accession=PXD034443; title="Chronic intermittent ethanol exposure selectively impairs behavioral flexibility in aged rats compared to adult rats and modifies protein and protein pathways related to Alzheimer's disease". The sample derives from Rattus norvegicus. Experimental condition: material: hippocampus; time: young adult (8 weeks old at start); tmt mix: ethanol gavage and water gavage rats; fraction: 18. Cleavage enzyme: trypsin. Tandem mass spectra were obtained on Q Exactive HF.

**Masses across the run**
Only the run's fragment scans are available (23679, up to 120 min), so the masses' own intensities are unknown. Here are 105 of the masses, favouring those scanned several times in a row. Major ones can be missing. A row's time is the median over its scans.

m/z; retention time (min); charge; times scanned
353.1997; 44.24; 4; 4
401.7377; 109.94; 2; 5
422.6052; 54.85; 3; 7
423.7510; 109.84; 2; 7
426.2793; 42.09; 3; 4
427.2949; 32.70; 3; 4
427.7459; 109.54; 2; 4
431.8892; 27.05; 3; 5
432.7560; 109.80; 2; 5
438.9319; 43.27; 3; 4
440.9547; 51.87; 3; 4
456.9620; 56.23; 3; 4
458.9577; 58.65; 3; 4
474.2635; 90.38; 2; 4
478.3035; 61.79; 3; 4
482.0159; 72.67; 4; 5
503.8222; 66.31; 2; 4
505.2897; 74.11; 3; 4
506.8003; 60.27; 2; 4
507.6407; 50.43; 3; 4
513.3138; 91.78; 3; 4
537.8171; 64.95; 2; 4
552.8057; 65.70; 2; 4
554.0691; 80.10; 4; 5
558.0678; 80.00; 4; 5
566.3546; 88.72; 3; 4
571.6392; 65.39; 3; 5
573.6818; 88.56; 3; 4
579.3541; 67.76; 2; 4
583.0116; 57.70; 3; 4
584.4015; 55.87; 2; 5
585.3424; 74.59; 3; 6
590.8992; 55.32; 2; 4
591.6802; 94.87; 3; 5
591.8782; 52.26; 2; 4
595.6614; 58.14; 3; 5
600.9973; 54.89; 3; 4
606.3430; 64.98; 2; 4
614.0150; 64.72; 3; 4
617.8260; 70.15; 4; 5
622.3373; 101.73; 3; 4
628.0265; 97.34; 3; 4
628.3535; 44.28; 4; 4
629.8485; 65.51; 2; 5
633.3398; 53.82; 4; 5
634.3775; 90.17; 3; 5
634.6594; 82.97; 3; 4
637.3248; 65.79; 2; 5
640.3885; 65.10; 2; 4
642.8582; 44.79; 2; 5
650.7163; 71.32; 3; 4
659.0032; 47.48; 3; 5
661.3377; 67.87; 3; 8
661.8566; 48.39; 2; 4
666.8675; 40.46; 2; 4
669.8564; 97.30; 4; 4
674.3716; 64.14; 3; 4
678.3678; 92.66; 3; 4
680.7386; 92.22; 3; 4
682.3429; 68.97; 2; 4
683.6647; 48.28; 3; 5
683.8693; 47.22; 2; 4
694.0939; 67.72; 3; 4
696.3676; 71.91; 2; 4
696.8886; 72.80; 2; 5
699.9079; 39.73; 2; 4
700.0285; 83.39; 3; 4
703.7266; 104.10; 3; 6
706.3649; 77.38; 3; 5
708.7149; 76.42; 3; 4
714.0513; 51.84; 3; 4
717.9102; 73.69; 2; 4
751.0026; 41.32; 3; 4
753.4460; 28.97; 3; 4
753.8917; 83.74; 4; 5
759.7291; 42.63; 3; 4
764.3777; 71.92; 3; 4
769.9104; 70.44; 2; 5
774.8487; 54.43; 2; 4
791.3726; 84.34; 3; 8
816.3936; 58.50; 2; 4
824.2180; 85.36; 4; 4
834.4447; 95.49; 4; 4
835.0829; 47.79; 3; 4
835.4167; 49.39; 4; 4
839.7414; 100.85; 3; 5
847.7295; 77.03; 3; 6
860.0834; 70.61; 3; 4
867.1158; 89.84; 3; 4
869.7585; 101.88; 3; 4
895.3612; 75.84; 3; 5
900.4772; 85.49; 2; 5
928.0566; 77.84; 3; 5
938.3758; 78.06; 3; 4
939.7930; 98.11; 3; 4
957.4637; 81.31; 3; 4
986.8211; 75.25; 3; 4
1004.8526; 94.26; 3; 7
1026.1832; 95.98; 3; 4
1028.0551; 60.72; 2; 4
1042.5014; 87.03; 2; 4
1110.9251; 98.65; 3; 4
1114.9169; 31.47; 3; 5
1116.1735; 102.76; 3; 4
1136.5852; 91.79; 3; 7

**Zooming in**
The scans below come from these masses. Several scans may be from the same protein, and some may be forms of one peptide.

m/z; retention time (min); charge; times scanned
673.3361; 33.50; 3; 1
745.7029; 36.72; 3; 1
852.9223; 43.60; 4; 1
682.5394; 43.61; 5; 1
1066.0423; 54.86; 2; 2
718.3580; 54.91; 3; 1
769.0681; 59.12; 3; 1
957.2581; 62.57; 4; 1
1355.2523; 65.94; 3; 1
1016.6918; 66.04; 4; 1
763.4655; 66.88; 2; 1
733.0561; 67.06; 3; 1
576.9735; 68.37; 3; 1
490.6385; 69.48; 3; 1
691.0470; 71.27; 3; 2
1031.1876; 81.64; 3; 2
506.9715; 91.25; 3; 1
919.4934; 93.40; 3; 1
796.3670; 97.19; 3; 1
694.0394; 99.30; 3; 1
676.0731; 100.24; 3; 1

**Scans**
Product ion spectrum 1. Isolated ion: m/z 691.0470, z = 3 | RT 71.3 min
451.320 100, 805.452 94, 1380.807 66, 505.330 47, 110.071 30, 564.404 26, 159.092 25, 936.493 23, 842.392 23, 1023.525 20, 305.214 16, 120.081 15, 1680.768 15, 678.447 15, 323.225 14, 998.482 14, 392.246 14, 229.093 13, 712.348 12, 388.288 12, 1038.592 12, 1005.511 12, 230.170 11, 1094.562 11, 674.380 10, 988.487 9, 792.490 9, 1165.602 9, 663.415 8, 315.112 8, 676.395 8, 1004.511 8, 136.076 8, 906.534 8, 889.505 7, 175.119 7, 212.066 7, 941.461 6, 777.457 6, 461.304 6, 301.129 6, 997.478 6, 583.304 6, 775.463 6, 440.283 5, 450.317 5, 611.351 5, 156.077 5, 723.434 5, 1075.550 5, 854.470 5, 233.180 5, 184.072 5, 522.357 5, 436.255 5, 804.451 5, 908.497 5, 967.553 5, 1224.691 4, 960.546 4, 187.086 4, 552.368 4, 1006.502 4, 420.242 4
Top hit: [+304.2071]-SLWNMSAANNNIK[+304.2071]
Chance of being right: 0.99
Protein: Oligodendrocyte-myelin glycoprotein (Omg, F7EYB9)
Peak labels: y1 (451.320), b4 (805.452), b2 (505.330), y2 (564.404), imm. W (159.092), b5 (936.493), b6 (1023.525), tag ion (305.214), y3 (678.447), b1 (392.246), NN internal (229.093), b6-H2O (1005.511), b7 (1094.562), y4 (792.490), b8 (1165.602), a3 (663.415), y5 (906.534), y5-NH3 (889.505), a4 (777.457), WN internal (301.129), y4-NH3 (775.463), a5 (908.497), y6-NH3 (960.546), b6-NH3 (1006.502)

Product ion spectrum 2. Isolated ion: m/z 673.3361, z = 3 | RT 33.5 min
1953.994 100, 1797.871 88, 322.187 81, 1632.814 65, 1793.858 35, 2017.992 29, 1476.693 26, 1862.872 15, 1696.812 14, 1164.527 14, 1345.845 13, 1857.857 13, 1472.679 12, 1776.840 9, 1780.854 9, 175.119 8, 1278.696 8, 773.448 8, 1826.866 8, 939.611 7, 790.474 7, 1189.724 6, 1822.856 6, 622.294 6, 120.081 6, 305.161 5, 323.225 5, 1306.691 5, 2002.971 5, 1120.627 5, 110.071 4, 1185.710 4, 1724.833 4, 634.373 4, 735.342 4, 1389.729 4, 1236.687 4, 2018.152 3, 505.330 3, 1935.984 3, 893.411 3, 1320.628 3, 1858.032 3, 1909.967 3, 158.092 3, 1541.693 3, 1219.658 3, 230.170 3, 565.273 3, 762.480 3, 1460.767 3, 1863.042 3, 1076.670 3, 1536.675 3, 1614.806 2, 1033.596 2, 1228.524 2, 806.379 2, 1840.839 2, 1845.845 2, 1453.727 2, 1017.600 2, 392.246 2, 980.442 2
Top hit: [+304.2071]-SLERPSSSASM[+15.9949]AGDFR
Chance of being right: 0.99
Protein: Sorbin and SH3 domain-containing protein 2 (Sorbs2, O35413)
Peak labels: y2 (322.187), b14-CH4SO (1632.814), precursor (2017.992), b14 (1696.812), y12-CH4SO (1164.527), y1 (175.119), a10 (1278.696), b4-NH3 (773.448), b15-NH3 (1826.866), b4 (790.474), imm. F (120.081), y2-NH3 (305.161), b10 (1306.691), b3 (634.373), y7-CH4SO (735.342), b11-CH4SO (1389.729), b2 (505.330), y9-CH4SO (893.411), y13-CH4SO (1320.628), y1-NH3 (158.092), b9 (1219.658), y5 (565.273), a4 (762.480), b12-CH4SO (1460.767), y12 (1228.524), y8-CH4SO (806.379), b11 (1453.727), b1 (392.246), y10-CH4SO (980.442)

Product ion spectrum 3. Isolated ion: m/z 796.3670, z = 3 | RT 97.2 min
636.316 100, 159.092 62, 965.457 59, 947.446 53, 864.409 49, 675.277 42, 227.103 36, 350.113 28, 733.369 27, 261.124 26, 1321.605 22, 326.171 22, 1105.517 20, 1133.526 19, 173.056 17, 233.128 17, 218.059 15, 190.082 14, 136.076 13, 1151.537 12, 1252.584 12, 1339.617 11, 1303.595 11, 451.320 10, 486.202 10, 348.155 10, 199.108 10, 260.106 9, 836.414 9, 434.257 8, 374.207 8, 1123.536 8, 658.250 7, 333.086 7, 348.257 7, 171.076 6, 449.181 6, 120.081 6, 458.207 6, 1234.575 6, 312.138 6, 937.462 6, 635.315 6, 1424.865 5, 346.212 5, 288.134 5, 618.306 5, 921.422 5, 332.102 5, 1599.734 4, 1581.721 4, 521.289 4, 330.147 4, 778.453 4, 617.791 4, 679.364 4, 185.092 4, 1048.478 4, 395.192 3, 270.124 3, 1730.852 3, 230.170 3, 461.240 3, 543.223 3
Top hit: [+304.2071]-ESDPMTWTSPYIPEVC[+57.0215]GN
Chance of being right: 0.99
Protein: Sorbin and SH3 domain-containing protein 2 (Sorbs2, O35413)
Peak labels: b3 (636.316), imm. W (159.092), b6 (965.457), b6-H2O (947.446), b5 (864.409), y6 (675.277), PE internal (227.103), y3 (350.113), b4 (733.369), PY internal (261.124), b9-H2O (1321.605), PEV internal (326.171), b7-H2O (1133.526), y2-NH3 (173.056), PY-CO internal (233.128), C[+57.0215]G internal (218.059), y2 (190.082), imm. Y (136.076), b7 (1151.537), b8 (1252.584), b9 (1339.617), PEVC[+57.0215] internal (486.202), SPY internal (348.155), PE-CO internal (199.108), VC[+57.0215] internal (260.106), a5 (836.414), b1 (434.257), PYI internal (374.207), a7 (1123.536), y6-NH3 (658.250), y3-NH3 (333.086), y4 (449.181), b8-H2O (1234.575), PMT-H2O internal (312.138), a6 (937.462), TW internal (288.134), b3-H2O (618.306), y3-H2O (332.102), b11 (1599.734), b11-H2O (1581.721), b2 (521.289), PMT internal (330.147), SP internal (185.092), y9 (1048.478), TW-H2O internal (270.124), SPYI internal (461.240), PEVC[+57.0215]G internal (543.223)

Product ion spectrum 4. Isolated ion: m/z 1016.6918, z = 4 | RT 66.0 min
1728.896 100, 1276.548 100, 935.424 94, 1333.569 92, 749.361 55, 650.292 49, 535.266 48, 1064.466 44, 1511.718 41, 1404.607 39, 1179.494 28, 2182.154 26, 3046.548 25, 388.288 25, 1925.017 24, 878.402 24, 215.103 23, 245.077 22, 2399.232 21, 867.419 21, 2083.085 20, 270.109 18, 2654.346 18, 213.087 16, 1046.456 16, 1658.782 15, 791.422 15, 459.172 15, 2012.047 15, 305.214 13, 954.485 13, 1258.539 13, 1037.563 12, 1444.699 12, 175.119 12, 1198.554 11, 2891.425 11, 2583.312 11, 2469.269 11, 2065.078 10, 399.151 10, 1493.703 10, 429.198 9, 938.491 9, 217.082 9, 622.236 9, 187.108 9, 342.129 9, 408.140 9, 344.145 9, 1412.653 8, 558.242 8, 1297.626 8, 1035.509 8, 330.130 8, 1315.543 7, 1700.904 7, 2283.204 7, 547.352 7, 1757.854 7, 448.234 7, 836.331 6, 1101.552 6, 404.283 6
Top hit: VDVDEYDENK[+304.2071]FVDEEDGGDGQAGPDEGEVDSC[+57.0215]LR
Chance of being right: 0.99
Protein: Actin-related protein 2/3 complex subunit 5 (Arpc5, Q4KLF8)
Peak labels: y11 (1276.548), y8 (935.424), y12 (1333.569), y6 (749.361), y5 (650.292), y4 (535.266), y9 (1064.466), b10 (1511.718), y13 (1404.607), y10 (1179.494), y7 (878.402), b2 (215.103), DE internal (245.077), GPD internal (270.109), PD internal (213.087), y9-H2O (1046.456), b11 (1658.782), DENK[+304.2071] internal (791.422), DVDE internal (459.172), tag ion (305.214), y11-H2O (1258.539), y1 (175.119), GPDE internal (399.151), b10-H2O (1493.703), b4 (429.198), DE-CO internal (217.082), a2 (187.108), PDE internal (342.129), DEY internal (408.140), VDE internal (344.145), b5 (558.242), DVD internal (330.130), NK[+304.2071] internal (547.352), b12 (1757.854), y3 (448.234), b7 (836.331)

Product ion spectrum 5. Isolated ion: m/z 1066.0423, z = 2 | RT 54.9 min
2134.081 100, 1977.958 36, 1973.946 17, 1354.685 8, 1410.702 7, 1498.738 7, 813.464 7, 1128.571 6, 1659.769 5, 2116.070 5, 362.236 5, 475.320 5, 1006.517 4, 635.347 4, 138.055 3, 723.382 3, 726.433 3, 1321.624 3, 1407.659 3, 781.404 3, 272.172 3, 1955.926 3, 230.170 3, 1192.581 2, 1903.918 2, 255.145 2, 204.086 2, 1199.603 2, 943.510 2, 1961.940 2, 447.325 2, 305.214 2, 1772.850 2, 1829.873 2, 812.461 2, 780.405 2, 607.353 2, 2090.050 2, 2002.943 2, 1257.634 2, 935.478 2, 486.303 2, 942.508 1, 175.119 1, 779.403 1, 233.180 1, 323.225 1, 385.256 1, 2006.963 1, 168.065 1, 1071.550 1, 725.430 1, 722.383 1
Top hit: [+304.2071]-GLC[+57.0215]SGPGAGEESPAATLPR
Chance of being right: 0.90
Protein: Membrane-associated progesterone receptor component 2 (Pgrmc2, Q5XIU9)
Peak labels: b1 (362.236), b2 (475.320), b3 (635.347), y2 (272.172), y2-NH3 (255.145), a2 (447.325), tag ion (305.214), y8 (812.461), a3 (607.353), y4 (486.303), y1 (175.119), b5 (779.403), y3 (385.256), y7 (725.430), b4 (722.383)

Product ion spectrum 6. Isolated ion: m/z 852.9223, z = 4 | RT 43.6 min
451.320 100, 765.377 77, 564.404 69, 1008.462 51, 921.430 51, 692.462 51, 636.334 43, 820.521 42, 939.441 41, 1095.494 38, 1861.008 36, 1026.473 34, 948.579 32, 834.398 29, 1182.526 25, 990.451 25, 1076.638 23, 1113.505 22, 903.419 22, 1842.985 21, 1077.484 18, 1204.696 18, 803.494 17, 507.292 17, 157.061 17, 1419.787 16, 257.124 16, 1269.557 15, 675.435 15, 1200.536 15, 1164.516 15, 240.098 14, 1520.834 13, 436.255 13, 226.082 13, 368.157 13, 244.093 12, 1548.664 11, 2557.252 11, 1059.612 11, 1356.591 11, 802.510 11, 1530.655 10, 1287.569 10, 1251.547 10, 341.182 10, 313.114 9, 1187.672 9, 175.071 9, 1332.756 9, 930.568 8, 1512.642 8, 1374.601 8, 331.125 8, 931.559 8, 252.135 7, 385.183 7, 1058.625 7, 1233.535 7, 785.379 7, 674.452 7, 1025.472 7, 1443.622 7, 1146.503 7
Top hit: [+304.2071]-MAEESSSSSSSSSPTAATSQQQQQQLK[+304.2071]
Chance of being right: 0.99
Protein: Cullin-4B (Cul4b, A6JMK5)
Peak labels: y1 (451.320), b4 (765.377), y2 (564.404), b7-H2O (1008.462), b6-H2O (921.430), y3 (692.462), b3 (636.334), y4 (820.521), b6 (939.441), b8-H2O (1095.494), y14 (1861.008), b7 (1026.473), y5 (948.579), b5-H2O (834.398), b9-H2O (1182.526), y6 (1076.638), b8 (1113.505), y14-H2O (1842.985), y7 (1204.696), y4-NH3 (803.494), b2 (507.292), SS-H2O internal (157.061), y9 (1419.787), QQ internal (257.124), b10-H2O (1269.557), y3-NH3 (675.435), b9 (1200.536), y10 (1520.834), b1 (436.255), b13 (1548.664), y22 (2557.252), y6-NH3 (1059.612), b11-H2O (1356.591), y4-H2O (802.510), b13-H2O (1530.655), b10 (1287.569), PTAA internal (341.182), y7-NH3 (1187.672), SS internal (175.071), y8 (1332.756), b11 (1374.601), y5-NH3 (931.559), QQQ internal (385.183), y3-H2O (674.452), b12-H2O (1443.622)

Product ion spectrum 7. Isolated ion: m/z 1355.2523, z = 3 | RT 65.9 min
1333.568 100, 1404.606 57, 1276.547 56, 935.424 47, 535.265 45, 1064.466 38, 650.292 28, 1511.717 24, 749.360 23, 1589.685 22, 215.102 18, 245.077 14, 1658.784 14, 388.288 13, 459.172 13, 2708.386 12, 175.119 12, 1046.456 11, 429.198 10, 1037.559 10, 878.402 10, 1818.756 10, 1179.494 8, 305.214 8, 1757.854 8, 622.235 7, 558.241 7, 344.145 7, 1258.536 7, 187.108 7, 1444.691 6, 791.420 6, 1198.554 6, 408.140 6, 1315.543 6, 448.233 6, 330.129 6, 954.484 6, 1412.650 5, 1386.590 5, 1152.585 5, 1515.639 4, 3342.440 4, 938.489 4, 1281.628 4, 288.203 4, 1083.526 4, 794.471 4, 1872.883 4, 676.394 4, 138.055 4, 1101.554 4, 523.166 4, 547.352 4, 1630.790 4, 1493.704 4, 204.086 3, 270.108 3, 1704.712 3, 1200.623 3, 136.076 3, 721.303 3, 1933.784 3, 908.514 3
The same neutral mass as scan 4, at another charge and at about the same time. Shared peaks include that scan's y6, y7, y8, y9, y10, y11, y12 and y13.
Top hit: VDVDEYDENK[+304.2071]FVDEEDGGDGQAGPDEGEVDSC[+57.0215]LR
Chance of being right: 0.98
Protein: Actin-related protein 2/3 complex subunit 5 (Arpc5, Q4KLF8)
Peak labels: y12 (1333.568), y13 (1404.606), y11 (1276.547), y8 (935.424), y4 (535.265), y9 (1064.466), y5 (650.292), b10 (1511.717), y6 (749.360), y15 (1589.685), b2 (215.102), DE internal (245.077), b11 (1658.784), DVDE internal (459.172), y1 (175.119), y9-H2O (1046.456), b4 (429.198), y7 (878.402), y18 (1818.756), y10 (1179.494), tag ion (305.214), b12 (1757.854), b5 (558.241), VDE internal (344.145), y11-H2O (1258.536), a2 (187.108), DENK[+304.2071] internal (791.420), DEY internal (408.140), y3 (448.233), DVD internal (330.129), y13-H2O (1386.590), y14-NH3 (1515.639), y2 (288.203), K[+304.2071]FVD internal (794.471), b13 (1872.883), ENK[+304.2071] internal (676.394), DEYD internal (523.166), NK[+304.2071] internal (547.352), a11 (1630.790), b10-H2O (1493.704), GPD internal (270.108), y16 (1704.712), imm. Y (136.076), b6 (721.303), y19 (1933.784)

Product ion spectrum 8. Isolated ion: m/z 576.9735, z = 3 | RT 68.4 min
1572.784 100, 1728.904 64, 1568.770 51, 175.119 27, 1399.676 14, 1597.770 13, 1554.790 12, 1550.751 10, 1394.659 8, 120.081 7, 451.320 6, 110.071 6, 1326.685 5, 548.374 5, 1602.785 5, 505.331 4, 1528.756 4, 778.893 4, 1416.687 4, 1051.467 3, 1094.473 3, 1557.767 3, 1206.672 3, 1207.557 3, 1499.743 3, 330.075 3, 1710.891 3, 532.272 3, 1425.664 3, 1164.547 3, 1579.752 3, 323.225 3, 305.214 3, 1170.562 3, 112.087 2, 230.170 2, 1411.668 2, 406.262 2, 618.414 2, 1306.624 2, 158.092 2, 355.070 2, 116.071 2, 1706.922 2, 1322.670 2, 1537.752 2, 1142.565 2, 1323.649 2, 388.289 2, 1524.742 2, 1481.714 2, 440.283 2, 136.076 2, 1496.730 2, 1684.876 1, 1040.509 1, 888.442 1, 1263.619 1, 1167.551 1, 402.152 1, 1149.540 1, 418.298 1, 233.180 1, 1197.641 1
Top hit: [+304.2071]-TVLSNVQEELDR with a sodium ion in place of a proton (+21.982 Da) (unlocalised)
Chance of being right: 0.90
Protein: Cytoplasmic dynein 1 light intermediate chain 2 (Dync1li2, Q62698)
Peak labels: precursor (1728.904), y1 (175.119), b11 (1554.790), b9 (1326.685), b2 (505.331), y9-NH3 (1094.473), y10-NH3 (1207.557), y4 (532.272), tag ion (305.214), imm. R-NH3 (112.087), b1 (406.262), b3 (618.414), y11-NH3 (1306.624), y1-NH3 (158.092), y11 (1323.649), b8 (1197.641)

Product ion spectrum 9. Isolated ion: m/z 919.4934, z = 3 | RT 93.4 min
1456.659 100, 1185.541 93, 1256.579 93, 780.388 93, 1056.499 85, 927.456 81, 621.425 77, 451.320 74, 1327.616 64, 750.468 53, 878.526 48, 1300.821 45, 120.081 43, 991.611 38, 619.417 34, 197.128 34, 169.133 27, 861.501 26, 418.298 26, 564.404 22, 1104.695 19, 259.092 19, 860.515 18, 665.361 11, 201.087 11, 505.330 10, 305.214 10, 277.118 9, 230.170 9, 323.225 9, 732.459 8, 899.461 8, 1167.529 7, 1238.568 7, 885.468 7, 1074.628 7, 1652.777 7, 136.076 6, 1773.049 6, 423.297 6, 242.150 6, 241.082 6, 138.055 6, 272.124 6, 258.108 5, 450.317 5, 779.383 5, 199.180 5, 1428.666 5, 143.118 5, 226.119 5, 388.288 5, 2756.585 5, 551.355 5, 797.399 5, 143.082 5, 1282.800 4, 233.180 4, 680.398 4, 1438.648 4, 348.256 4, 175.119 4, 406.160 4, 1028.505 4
Top hit: [+304.2071]-ISC[+57.0215]DFEEAAEPVLIQEGLK[+304.2071]
Chance of being right: 0.99
Protein: Frizzled-4 (Fzd4, Q9QZH0)
Peak labels: b10 (1456.659), b7 (1185.541), b8 (1256.579), b4 (780.388), b6 (1056.499), b5 (927.456), y3 (621.425), y1 (451.320), b9 (1327.616), y4 (750.468), y5 (878.526), y9 (1300.821), imm. F (120.081), y6 (991.611), PV internal (197.128), PV-CO internal (169.133), y5-NH3 (861.501), b1 (418.298), y2 (564.404), y7 (1104.695), EE internal (259.092), y5-H2O (860.515), b3 (665.361), EA internal (201.087), b2 (505.330), tag ion (305.214), FE internal (277.118), y4-H2O (732.459), a5 (899.461), b7-H2O (1167.529), b8-H2O (1238.568), b12 (1652.777), PVLI internal (423.297), IQ internal (242.150), EE-H2O internal (241.082), EAA internal (272.124), QE internal (258.108), a10 (1428.666), PVLIQ internal (551.355), AA internal (143.082), y9-H2O (1282.800), PVLIQE internal (680.398), b10-H2O (1438.648), FEE internal (406.160), a6 (1028.505)

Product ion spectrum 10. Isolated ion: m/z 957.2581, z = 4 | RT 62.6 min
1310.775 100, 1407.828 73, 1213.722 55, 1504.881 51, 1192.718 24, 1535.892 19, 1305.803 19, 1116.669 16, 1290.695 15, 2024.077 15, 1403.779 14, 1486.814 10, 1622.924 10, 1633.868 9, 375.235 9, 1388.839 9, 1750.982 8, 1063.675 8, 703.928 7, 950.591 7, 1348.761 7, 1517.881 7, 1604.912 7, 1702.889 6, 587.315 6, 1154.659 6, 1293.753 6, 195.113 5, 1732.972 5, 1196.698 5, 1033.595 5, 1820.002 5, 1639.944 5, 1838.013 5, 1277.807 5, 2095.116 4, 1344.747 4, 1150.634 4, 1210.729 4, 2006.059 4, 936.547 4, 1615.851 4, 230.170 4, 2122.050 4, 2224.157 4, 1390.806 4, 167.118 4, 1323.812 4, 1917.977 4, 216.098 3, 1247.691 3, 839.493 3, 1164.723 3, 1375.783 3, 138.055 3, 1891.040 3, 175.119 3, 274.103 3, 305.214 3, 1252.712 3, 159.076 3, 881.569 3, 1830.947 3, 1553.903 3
Top hit: [+304.2071]-SK[+304.2071]GS[+79.9663]LEITESQSADAEPPPPPK[+304.2071]PDLSR
Chance of being right: 0.80
Close rivals: [+304.2071]-S[+79.9663]K[+304.2071]GSLEITESQSADAEPPPPPK[+304.2071]PDLSR (0.15)
The site of the modification is ambiguous.
Protein: Palmitoyltransferase ZDHHC5 (Zdhhc5, Q2THW7)
Peak labels for the leading candidate: y9 (1310.775), y10 (1407.828), y8 (1213.722), y11 (1504.881), b6-H3PO4 (1192.718), b9-H3PO4 (1535.892), b7-H3PO4 (1305.803), y7 (1116.669), b6 (1290.695), b14-H3PO4 (2024.077), b7 (1403.779), b8-H2O (1486.814), b10-H3PO4 (1622.924), b9 (1633.868), y3 (375.235), b11-H3PO4 (1750.982), b5-H3PO4 (1063.675), b8-H3PO4++ (703.928), b4-H3PO4 (950.591), b10-H2O (1702.889), y5 (587.315), y9-NH3 (1293.753), PP internal (195.113), y8-NH3 (1196.698), y14 (1820.002), b12-H3PO4 (1838.013), b15-H3PO4 (2095.116), PPPK[+304.2071]PD internal (936.547), b9-H2O (1615.851), b14 (2122.050), b16-H3PO4 (2224.157), y10-NH3 (1390.806), PP-CO internal (167.118), b12-H2O (1917.977), SQ internal (216.098), PPK[+304.2071]PD internal (839.493), a7 (1375.783), y15 (1891.040), y1 (175.119), SAD internal (274.103), tag ion (305.214), SA internal (159.076), b3 (881.569), b11-H2O (1830.947)

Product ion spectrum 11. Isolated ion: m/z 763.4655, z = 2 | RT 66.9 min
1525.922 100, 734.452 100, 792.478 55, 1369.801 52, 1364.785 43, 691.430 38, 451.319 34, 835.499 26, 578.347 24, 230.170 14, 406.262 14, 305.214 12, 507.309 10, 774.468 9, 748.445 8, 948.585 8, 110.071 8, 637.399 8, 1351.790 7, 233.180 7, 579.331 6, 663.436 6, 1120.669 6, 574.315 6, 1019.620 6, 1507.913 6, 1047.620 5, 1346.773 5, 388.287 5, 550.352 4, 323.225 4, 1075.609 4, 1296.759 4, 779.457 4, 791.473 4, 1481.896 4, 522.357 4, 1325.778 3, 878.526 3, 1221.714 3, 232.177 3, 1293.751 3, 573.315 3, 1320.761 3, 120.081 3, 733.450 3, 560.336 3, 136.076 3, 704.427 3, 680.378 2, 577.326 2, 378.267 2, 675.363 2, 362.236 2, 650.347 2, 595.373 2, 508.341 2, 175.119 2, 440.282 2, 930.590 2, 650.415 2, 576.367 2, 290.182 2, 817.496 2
Top hit: [+304.2071]-TTALTPWK[+304.2071]
Chance of being right: 0.99
Protein: Neurotrimin (Ntm, A0ABK0KXF1)
Peak labels: precursor (1525.922), y3 (734.452), b5 (792.478), b4 (691.430), y1 (451.319), y4 (835.499), b3 (578.347), b1 (406.262), tag ion (305.214), b2 (507.309), b5-H2O (774.468), y5 (948.585), y2 (637.399), a4 (663.436), y7 (1120.669), y6 (1019.620), a7 (1047.620), a3 (550.352), b7 (1075.609), b3-H2O (560.336), a1 (378.267), y4-H2O (817.496)

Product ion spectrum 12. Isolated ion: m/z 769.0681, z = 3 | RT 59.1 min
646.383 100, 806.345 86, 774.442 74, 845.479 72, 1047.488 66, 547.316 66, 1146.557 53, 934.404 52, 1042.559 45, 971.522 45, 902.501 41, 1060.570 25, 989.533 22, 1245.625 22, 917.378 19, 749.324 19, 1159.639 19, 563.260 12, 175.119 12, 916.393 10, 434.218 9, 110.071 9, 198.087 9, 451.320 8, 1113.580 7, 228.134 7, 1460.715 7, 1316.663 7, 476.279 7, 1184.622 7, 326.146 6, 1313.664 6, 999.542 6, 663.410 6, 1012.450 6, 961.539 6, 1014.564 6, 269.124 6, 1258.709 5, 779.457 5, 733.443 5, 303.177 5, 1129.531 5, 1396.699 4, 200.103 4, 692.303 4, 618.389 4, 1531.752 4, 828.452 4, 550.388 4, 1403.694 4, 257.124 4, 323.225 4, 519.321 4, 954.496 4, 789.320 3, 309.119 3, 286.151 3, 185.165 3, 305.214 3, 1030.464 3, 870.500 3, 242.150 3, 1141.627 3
Top hit: [+304.2071]-NGAVQAGSAVVLQGGEEMQR
Chance of being right: 0.99
Protein: Xaa-Pro dipeptidase (Pepd, Q5I0D7)
Peak labels: b4 (646.383), y7 (806.345), b5 (774.442), b6 (845.479), y9 (1047.488), b3 (547.316), y10 (1146.557), y8 (934.404), b9-H2O (1042.559), b8-H2O (971.522), b7 (902.501), b9 (1060.570), b8 (989.533), y11 (1245.625), y8-NH3 (917.378), y6 (749.324), b10 (1159.639), y4 (563.260), y1 (175.119), y8-H2O (916.393), y3 (434.218), VQ internal (228.134), y14 (1460.715), y12 (1316.663), b2 (476.279), a8 (961.539), b11 (1258.709), y2 (303.177), y10-NH3 (1129.531), QA internal (200.103), y5 (692.303), a4 (618.389), y15 (1531.752), b6-NH3 (828.452), y13 (1403.694), QAG internal (257.124), a3 (519.321), y7-NH3 (789.320), y2-NH3 (286.151), tag ion (305.214), y9-NH3 (1030.464), LQ internal (242.150), b10-H2O (1141.627)
Likely co-fragmented peptide: [+304.2071]-DLLSHENAETLNDVK[+304.2071] (3+), giving y1 (451.320), y2 (550.388), b4 (733.443), y4 (779.457), b5 (870.500), b6 (999.542), b7 (1113.580), b8 (1184.622), b9 (1313.664)

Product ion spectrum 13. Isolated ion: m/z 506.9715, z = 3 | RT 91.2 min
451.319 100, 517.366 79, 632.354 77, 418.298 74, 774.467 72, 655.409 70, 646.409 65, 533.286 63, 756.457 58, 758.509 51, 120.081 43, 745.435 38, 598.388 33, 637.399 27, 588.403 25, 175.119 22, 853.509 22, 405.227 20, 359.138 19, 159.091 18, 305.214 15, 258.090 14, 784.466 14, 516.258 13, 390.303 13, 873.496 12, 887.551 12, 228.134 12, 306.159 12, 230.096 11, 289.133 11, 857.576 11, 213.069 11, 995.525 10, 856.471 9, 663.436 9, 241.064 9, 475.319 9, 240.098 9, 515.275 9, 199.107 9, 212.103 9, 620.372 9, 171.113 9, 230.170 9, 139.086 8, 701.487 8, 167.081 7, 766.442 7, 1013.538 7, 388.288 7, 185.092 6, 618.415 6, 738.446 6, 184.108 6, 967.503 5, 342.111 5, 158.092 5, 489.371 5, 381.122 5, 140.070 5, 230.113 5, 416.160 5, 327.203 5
Top hit: [+304.2071]-LVEQLVQVMR
Chance of being right: 0.99
Protein: Peptide deformylase (Pdf, F1LVY9)
Peak labels: b2 (517.366), y5 (632.354), b1 (418.298), b4 (774.467), b3 (646.409), y4 (533.286), b4-H2O (756.457), y6 (745.435), y1 (175.119), y3 (405.227), tag ion (305.214), y4-NH3 (516.258), a1 (390.303), y7 (873.496), b5 (887.551), VQ internal (228.134), y2 (306.159), y2-NH3 (289.133), y7-NH3 (856.471), y4-H2O (515.275), a3 (618.415), y1-NH3 (158.092), a2 (489.371), VQV internal (327.203)

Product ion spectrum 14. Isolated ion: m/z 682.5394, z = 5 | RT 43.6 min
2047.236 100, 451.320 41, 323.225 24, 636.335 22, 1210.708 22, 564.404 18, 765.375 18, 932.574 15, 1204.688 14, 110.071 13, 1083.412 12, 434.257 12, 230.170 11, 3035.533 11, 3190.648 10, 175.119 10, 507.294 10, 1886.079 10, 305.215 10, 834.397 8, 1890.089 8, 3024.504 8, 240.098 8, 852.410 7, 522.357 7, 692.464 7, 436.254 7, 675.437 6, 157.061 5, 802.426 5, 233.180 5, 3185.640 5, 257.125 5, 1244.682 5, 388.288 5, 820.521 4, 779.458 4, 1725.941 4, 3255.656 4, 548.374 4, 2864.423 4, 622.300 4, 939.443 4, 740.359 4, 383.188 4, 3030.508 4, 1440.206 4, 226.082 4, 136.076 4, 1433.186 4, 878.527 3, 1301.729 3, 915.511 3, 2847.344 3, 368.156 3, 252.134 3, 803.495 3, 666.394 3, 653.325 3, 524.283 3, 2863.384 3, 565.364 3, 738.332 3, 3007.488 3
Same neutral mass as scan 6, in a different charge state and at about the same time. Recurring here: scan 6's b3, b4, b6, y1, y2, y3, y4 and y7.
Top hit: [+304.2071]-MAEESSSSSSSSSPTAATSQQQQQQLK[+304.2071]
Chance of being right: 0.90
Protein: Cullin-4B (Cul4b, A6JMK5)
Peak labels: y1 (451.320), b3 (636.335), y2 (564.404), b4 (765.375), y7 (1204.688), b2 (507.294), tag ion (305.215), b5-H2O (834.397), b5 (852.410), y3 (692.464), b1 (436.254), y3-NH3 (675.437), y4 (820.521), b6 (939.443), y4-NH3 (803.495)

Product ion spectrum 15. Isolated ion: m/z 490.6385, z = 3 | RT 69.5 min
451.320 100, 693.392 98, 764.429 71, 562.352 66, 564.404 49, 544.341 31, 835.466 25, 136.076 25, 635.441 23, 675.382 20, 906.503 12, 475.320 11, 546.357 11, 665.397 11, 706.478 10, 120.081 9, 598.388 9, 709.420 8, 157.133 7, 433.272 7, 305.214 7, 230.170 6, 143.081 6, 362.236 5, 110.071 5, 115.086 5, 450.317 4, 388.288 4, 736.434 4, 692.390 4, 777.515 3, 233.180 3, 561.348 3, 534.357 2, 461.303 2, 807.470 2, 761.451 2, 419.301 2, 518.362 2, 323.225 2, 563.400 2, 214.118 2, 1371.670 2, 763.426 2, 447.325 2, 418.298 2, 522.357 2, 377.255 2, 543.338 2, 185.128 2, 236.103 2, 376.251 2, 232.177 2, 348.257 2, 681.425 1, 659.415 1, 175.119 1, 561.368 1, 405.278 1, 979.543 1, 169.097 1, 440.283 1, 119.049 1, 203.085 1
Top hit: [+304.2071]-GLSMAAALK[+304.2071]
Chance of being right: 0.99
Protein: DENN domain containing 1A (Dennd1a, A0ABK0LPF5)
Peak labels: y1 (451.320), b4 (693.392), b5 (764.429), b3 (562.352), y2 (564.404), b3-H2O (544.341), b6 (835.466), y3 (635.441), b4-H2O (675.382), b7 (906.503), b2 (475.320), a4 (665.397), y4 (706.478), AL-CO internal (157.133), tag ion (305.214), AA internal (143.081), b1 (362.236), AA-CO internal (115.086), a5 (736.434), y5 (777.515), a3 (534.357), a6 (807.470), AAA internal (214.118), a2 (447.325), AL internal (185.128), MA internal (203.085)

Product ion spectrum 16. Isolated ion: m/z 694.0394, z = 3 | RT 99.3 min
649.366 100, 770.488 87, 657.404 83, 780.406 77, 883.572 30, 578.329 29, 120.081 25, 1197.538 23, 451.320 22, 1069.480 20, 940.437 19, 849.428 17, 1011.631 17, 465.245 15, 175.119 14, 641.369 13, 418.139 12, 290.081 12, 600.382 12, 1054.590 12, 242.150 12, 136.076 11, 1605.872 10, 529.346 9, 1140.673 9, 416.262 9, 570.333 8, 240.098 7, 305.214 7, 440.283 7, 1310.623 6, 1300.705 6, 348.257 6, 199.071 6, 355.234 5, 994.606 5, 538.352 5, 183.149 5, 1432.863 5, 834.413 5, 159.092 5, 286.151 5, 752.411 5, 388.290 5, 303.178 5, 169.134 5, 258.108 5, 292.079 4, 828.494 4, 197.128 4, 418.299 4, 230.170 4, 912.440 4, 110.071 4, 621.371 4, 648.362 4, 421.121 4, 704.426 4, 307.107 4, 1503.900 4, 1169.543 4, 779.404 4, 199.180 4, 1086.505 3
Top hit: [+304.2071]-C[+57.0215]LAMC[+57.0215]EQILGALLQR
Chance of being right: 0.99
Protein: N-acylglucosamine 2-epimerase (Renbp, A6KRT2)
Peak labels: b3 (649.366), y7 (770.488), y6 (657.404), b4 (780.406), y8 (883.572), b2 (578.329), b7 (1197.538), b6 (1069.480), b5 (940.437), y9 (1011.631), b1 (465.245), y1 (175.119), C[+57.0215]EQ internal (418.139), C[+57.0215]E internal (290.081), y5 (600.382), QI internal (242.150), y4 (529.346), y10 (1140.673), y3 (416.262), EQ-H2O internal (240.098), tag ion (305.214), b8 (1310.623), y11 (1300.705), QIL internal (355.234), y9-NH3 (994.606), y2-NH3 (286.151), a4 (752.411), y2 (303.178), EQ internal (258.108), MC[+57.0215] internal (292.079), a5 (912.440), a3 (621.371), MC[+57.0215]E internal (421.121), a7 (1169.543)

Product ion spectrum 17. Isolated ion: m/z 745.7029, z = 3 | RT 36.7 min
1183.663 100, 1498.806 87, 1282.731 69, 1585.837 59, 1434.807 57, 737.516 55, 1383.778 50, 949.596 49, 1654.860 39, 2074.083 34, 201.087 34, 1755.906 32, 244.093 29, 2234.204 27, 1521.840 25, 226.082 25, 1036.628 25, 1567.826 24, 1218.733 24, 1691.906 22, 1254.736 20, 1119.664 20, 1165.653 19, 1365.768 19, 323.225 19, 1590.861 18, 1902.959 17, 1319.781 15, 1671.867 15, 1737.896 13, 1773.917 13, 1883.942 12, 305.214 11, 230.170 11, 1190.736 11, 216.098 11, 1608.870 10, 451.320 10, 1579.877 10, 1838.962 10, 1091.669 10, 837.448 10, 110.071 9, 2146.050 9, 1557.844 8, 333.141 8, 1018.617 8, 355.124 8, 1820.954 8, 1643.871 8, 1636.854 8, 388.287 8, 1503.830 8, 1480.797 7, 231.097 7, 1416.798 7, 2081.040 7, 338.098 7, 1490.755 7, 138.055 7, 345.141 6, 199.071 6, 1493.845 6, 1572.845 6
Top hit: [+304.2071]-K[+304.2071]PDSM[+15.9949]VTN[+0.9840]SSTENEA
Chance of being right: 0.98
Protein: Cytoplasmic dynein 1 light intermediate chain 2 (Dync1li2, Q62698)
Peak labels: b5 (1183.663), b8 (1498.806), b6 (1282.731), b9 (1585.837), b8-CH4SO (1434.807), b1 (737.516), b7 (1383.778), b3 (949.596), b10-H2O (1654.860), y2-H2O (201.087), b11-H2O (1755.906), EN internal (244.093), b9-CH4SO (1521.840), EN-H2O internal (226.082), b4 (1036.628), b9-H2O (1567.826), b6-CH4SO (1218.733), a6 (1254.736), b5-CH4SO (1119.664), b5-H2O (1165.653), b7-H2O (1365.768), b12 (1902.959), b7-CH4SO (1319.781), b11 (1773.917), tag ion (305.214), EN-CO internal (216.098), b10-CH4SO (1608.870), b12-CH4SO (1838.962), b14 (2146.050), a9 (1557.844), y3 (333.141), b4-H2O (1018.617), b8-H2O (1480.797), TE internal (231.097), TEN internal (345.141)

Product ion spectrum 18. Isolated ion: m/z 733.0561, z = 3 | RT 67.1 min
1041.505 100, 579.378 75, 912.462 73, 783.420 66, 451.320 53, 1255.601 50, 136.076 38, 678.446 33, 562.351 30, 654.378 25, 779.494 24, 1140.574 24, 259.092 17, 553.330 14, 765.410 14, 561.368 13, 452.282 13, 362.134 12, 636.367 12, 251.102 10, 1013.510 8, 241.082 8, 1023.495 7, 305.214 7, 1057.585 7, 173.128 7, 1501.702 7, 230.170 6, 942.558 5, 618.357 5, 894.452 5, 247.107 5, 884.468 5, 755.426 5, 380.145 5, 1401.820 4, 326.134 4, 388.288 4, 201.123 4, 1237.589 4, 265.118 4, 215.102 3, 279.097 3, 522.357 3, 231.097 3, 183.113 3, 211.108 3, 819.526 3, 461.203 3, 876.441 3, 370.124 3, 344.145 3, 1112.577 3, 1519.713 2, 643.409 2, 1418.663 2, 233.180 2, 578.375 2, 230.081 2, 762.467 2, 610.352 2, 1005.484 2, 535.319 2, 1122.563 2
Top hit: [+304.2071]-FTTEEEVDYTVQK[+304.2071]
Chance of being right: 0.99
Protein: Cysteine desulfurase (Nfs1, Q99P39)
Peak labels: b6 (1041.505), y2 (579.378), b5 (912.462), b4 (783.420), y1 (451.320), b8 (1255.601), imm. Y (136.076), y3 (678.446), y2-NH3 (562.351), b3 (654.378), y4 (779.494), b7 (1140.574), EE internal (259.092), b2 (553.330), b4-H2O (765.410), y2-H2O (561.368), b1 (452.282), DYT-H2O internal (362.134), b3-H2O (636.367), DY-CO internal (251.102), a6 (1013.510), EE-H2O internal (241.082), b6-H2O (1023.495), tag ion (305.214), y6 (1057.585), TV-CO internal (173.128), b10-H2O (1501.702), y5 (942.558), b5-H2O (894.452), YT-H2O internal (247.107), a5 (884.468), a4 (755.426), DYT internal (380.145), EVD-H2O internal (326.134), TV internal (201.123), b8-H2O (1237.589), YT internal (265.118), VD internal (215.102), DY internal (279.097), TE internal (231.097), TV-H2O internal (183.113), EVD internal (344.145), a7 (1112.577), b10 (1519.713), b9 (1418.663), y4-NH3 (762.467), b2-H2O (535.319), b7-H2O (1122.563)

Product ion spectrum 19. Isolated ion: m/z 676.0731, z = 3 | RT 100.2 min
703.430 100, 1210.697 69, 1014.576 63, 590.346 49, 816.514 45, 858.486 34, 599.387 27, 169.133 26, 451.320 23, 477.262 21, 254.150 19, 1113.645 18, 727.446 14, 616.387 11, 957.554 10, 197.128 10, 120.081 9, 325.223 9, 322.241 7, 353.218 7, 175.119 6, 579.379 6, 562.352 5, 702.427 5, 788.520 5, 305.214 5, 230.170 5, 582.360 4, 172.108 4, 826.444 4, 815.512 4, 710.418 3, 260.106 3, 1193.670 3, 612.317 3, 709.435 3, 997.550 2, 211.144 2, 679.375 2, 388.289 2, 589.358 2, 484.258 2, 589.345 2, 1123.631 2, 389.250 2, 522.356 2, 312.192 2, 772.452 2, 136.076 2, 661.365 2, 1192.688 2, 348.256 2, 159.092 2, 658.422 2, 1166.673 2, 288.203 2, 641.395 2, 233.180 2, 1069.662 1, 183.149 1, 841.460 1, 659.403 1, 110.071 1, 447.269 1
Top hit: [+304.2071]-GDLLIPVGVMQPLTLR
Chance of being right: 0.99
Protein: Plexin-A3 (Plxna3, D3ZPX4)
Peak labels: b4 (703.430), y11 (1210.697), y9 (1014.576), b3 (590.346), b5 (816.514), y7 (858.486), y5 (599.387), PV-CO internal (169.133), b2 (477.262), PVG internal (254.150), y10 (1113.645), y6 (727.446), y8 (957.554), PV internal (197.128), PVGV internal (353.218), y1 (175.119), a3 (562.352), a5 (788.520), tag ion (305.214), y5-NH3 (582.360), y6-NH3 (710.418), MQ internal (260.106), y11-NH3 (1193.670), PVGVMQ internal (612.317), y6-H2O (709.435), y9-NH3 (997.550), IP internal (211.144), PVGVM internal (484.258), y3 (389.250), PLT internal (312.192), y11-H2O (1192.688), y2 (288.203), b8 (1069.662), IP-CO internal (183.149), y7-NH3 (841.460)

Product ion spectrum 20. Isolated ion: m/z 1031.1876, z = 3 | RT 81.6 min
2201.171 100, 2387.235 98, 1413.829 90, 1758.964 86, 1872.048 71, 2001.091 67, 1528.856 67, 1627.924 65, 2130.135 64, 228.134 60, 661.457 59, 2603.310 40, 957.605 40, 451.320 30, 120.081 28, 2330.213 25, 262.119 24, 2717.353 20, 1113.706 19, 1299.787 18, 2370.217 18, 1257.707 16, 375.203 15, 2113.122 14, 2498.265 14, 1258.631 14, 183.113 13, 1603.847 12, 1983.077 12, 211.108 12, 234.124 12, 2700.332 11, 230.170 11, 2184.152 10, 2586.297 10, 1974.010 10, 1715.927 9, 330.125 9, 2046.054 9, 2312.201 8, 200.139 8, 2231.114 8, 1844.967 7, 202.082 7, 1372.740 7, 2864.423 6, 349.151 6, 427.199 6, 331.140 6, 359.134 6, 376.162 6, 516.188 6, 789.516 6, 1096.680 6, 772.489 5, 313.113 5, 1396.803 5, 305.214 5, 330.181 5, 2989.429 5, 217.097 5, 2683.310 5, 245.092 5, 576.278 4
Top hit: LNFNSEGEAEELMVDNWRPAQPLK[+304.2071]
Chance of being right: 0.99
Protein: Carbonic anhydrase 2 (Ca2, P27139)
Peak labels: y16 (2201.171), y18 (2387.235), y9 (1413.829), y12 (1758.964), y13 (1872.048), y14 (2001.091), y10 (1528.856), y11 (1627.924), y15 (2130.135), b2 (228.134), y3 (661.457), y20 (2603.310), y6 (957.605), y1 (451.320), imm. F (120.081), y17 (2330.213), NF internal (262.119), y21 (2717.353), y7 (1113.706), y8 (1299.787), y18-NH3 (2370.217), b3 (375.203), y15-NH3 (2113.122), y19-H2O (2498.265), y14-H2O (1983.077), b2-NH3 (211.108), NF-CO internal (234.124), y21-NH3 (2700.332), y16-NH3 (2184.152), y20-NH3 (2586.297), y17-H2O (2312.201), a2 (200.139), NS internal (202.082), y22 (2864.423), FNS internal (349.151), FNS-H2O internal (331.140), NFN internal (376.162), y4 (789.516), y7-NH3 (1096.680), y4-NH3 (772.489), y9-NH3 (1396.803), tag ion (305.214), b5 (576.278)

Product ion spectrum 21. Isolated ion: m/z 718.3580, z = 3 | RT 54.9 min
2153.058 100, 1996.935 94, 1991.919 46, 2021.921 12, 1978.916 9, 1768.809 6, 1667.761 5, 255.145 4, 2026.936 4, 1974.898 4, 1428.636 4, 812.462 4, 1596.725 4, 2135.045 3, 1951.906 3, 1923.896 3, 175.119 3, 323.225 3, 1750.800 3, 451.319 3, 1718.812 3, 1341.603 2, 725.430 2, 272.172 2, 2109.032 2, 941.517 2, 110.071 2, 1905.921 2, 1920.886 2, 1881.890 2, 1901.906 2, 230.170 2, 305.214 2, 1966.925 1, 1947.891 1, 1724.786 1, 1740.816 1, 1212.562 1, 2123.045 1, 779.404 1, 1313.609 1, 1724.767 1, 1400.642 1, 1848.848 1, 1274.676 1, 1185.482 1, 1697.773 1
Relative to scan 5, this peptide measures about 21.98 Da heavier. The peaks in common include scan 5's b5, y1, y2, y7 and y8.
Top hit: [+304.2071]-GLC[+57.0215]SGPGAGEESPAATLPR plus a sodium ion in place of a proton (+21.982 Da), site not determined
Chance of being right: 0.90
Protein: Membrane-associated progesterone receptor component 2 (Pgrmc2, Q5XIU9)
Peak labels: precursor (2153.058), b16 (1768.809), b15 (1667.761), y2-NH3 (255.145), b12 (1428.636), y8 (812.462), b14 (1596.725), y1 (175.119), b16-H2O (1750.800), b11 (1341.603), y7 (725.430), y2 (272.172), b17 (1881.890), tag ion (305.214), a16 (1740.816), b10 (1212.562), b5 (779.404), a11 (1313.609), a12 (1400.642)

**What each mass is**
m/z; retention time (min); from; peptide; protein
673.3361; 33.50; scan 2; [+304.2071]-SLERPSSSASM[+15.9949]AGDFR; Sorbs2
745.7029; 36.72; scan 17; [+304.2071]-K[+304.2071]PDSM[+15.9949]VTN[+0.9840]SSTENEA; Dync1li2
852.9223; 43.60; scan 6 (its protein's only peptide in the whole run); [+304.2071]-MAEESSSSSSSSSPTAATSQQQQQQLK[+304.2071]; Cul4b (rests on one peptide)
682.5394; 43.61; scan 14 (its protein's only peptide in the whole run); [+304.2071]-MAEESSSSSSSSSPTAATSQQQQQQLK[+304.2071]; Cul4b (rests on one peptide)
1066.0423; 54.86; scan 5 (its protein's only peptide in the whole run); [+304.2071]-GLC[+57.0215]SGPGAGEESPAATLPR; Pgrmc2 (rests on one peptide)
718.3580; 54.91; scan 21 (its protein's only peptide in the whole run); [+304.2071]-GLC[+57.0215]SGPGAGEESPAATLPR and a sodium ion in place of a proton (+21.982 Da), position not fixed by the fragments; Pgrmc2 (rests on one peptide)
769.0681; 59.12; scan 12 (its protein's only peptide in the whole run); [+304.2071]-NGAVQAGSAVVLQGGEEMQR; Pepd (rests on one peptide)
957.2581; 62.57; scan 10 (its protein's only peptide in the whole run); [+304.2071]-SK[+304.2071]GS[+79.9663]LEITESQSADAEPPPPPK[+304.2071]PDLSR (site uncertain); Zdhhc5 (rests on one peptide)
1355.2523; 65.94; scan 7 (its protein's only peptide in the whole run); VDVDEYDENK[+304.2071]FVDEEDGGDGQAGPDEGEVDSC[+57.0215]LR; Arpc5 (rests on one peptide)
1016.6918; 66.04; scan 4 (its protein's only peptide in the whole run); VDVDEYDENK[+304.2071]FVDEEDGGDGQAGPDEGEVDSC[+57.0215]LR; Arpc5 (rests on one peptide)
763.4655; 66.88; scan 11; [+304.2071]-TTALTPWK[+304.2071]; Ntm
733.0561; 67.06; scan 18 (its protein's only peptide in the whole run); [+304.2071]-FTTEEEVDYTVQK[+304.2071]; Nfs1 (rests on one peptide)
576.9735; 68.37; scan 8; [+304.2071]-TVLSNVQEELDR with a sodium ion in place of a proton (+21.982 Da); the site is not settled; Dync1li2
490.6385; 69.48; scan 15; [+304.2071]-GLSMAAALK[+304.2071]; Dennd1a
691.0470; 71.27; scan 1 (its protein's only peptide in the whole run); [+304.2071]-SLWNMSAANNNIK[+304.2071]; Omg (rests on one peptide)
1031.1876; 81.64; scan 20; LNFNSEGEAEELMVDNWRPAQPLK[+304.2071]; Ca2
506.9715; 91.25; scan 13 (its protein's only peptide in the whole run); [+304.2071]-LVEQLVQVMR; Pdf (rests on one peptide)
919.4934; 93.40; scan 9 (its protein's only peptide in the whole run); [+304.2071]-ISC[+57.0215]DFEEAAEPVLIQEGLK[+304.2071]; Fzd4 (rests on one peptide)
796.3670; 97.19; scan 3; [+304.2071]-ESDPMTWTSPYIPEVC[+57.0215]GN; Sorbs2
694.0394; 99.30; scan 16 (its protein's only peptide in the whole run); [+304.2071]-C[+57.0215]LAMC[+57.0215]EQILGALLQR; Renbp (rests on one peptide)
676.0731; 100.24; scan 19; [+304.2071]-GDLLIPVGVMQPLTLR; Plxna3

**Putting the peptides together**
- Scans 2 and 3: 2 peptides of Sorbin and SH3 domain-containing protein 2 (Sorbs2, O35413). These scans cover residues 334-349 and 511-528 of its 1196 residues.
- Scans 8 and 17: 2 peptides of Cytoplasmic dynein 1 light intermediate chain 2 (Dync1li2, Q62698). These scans cover residues 468-479 and 483-497 of its 497 residues.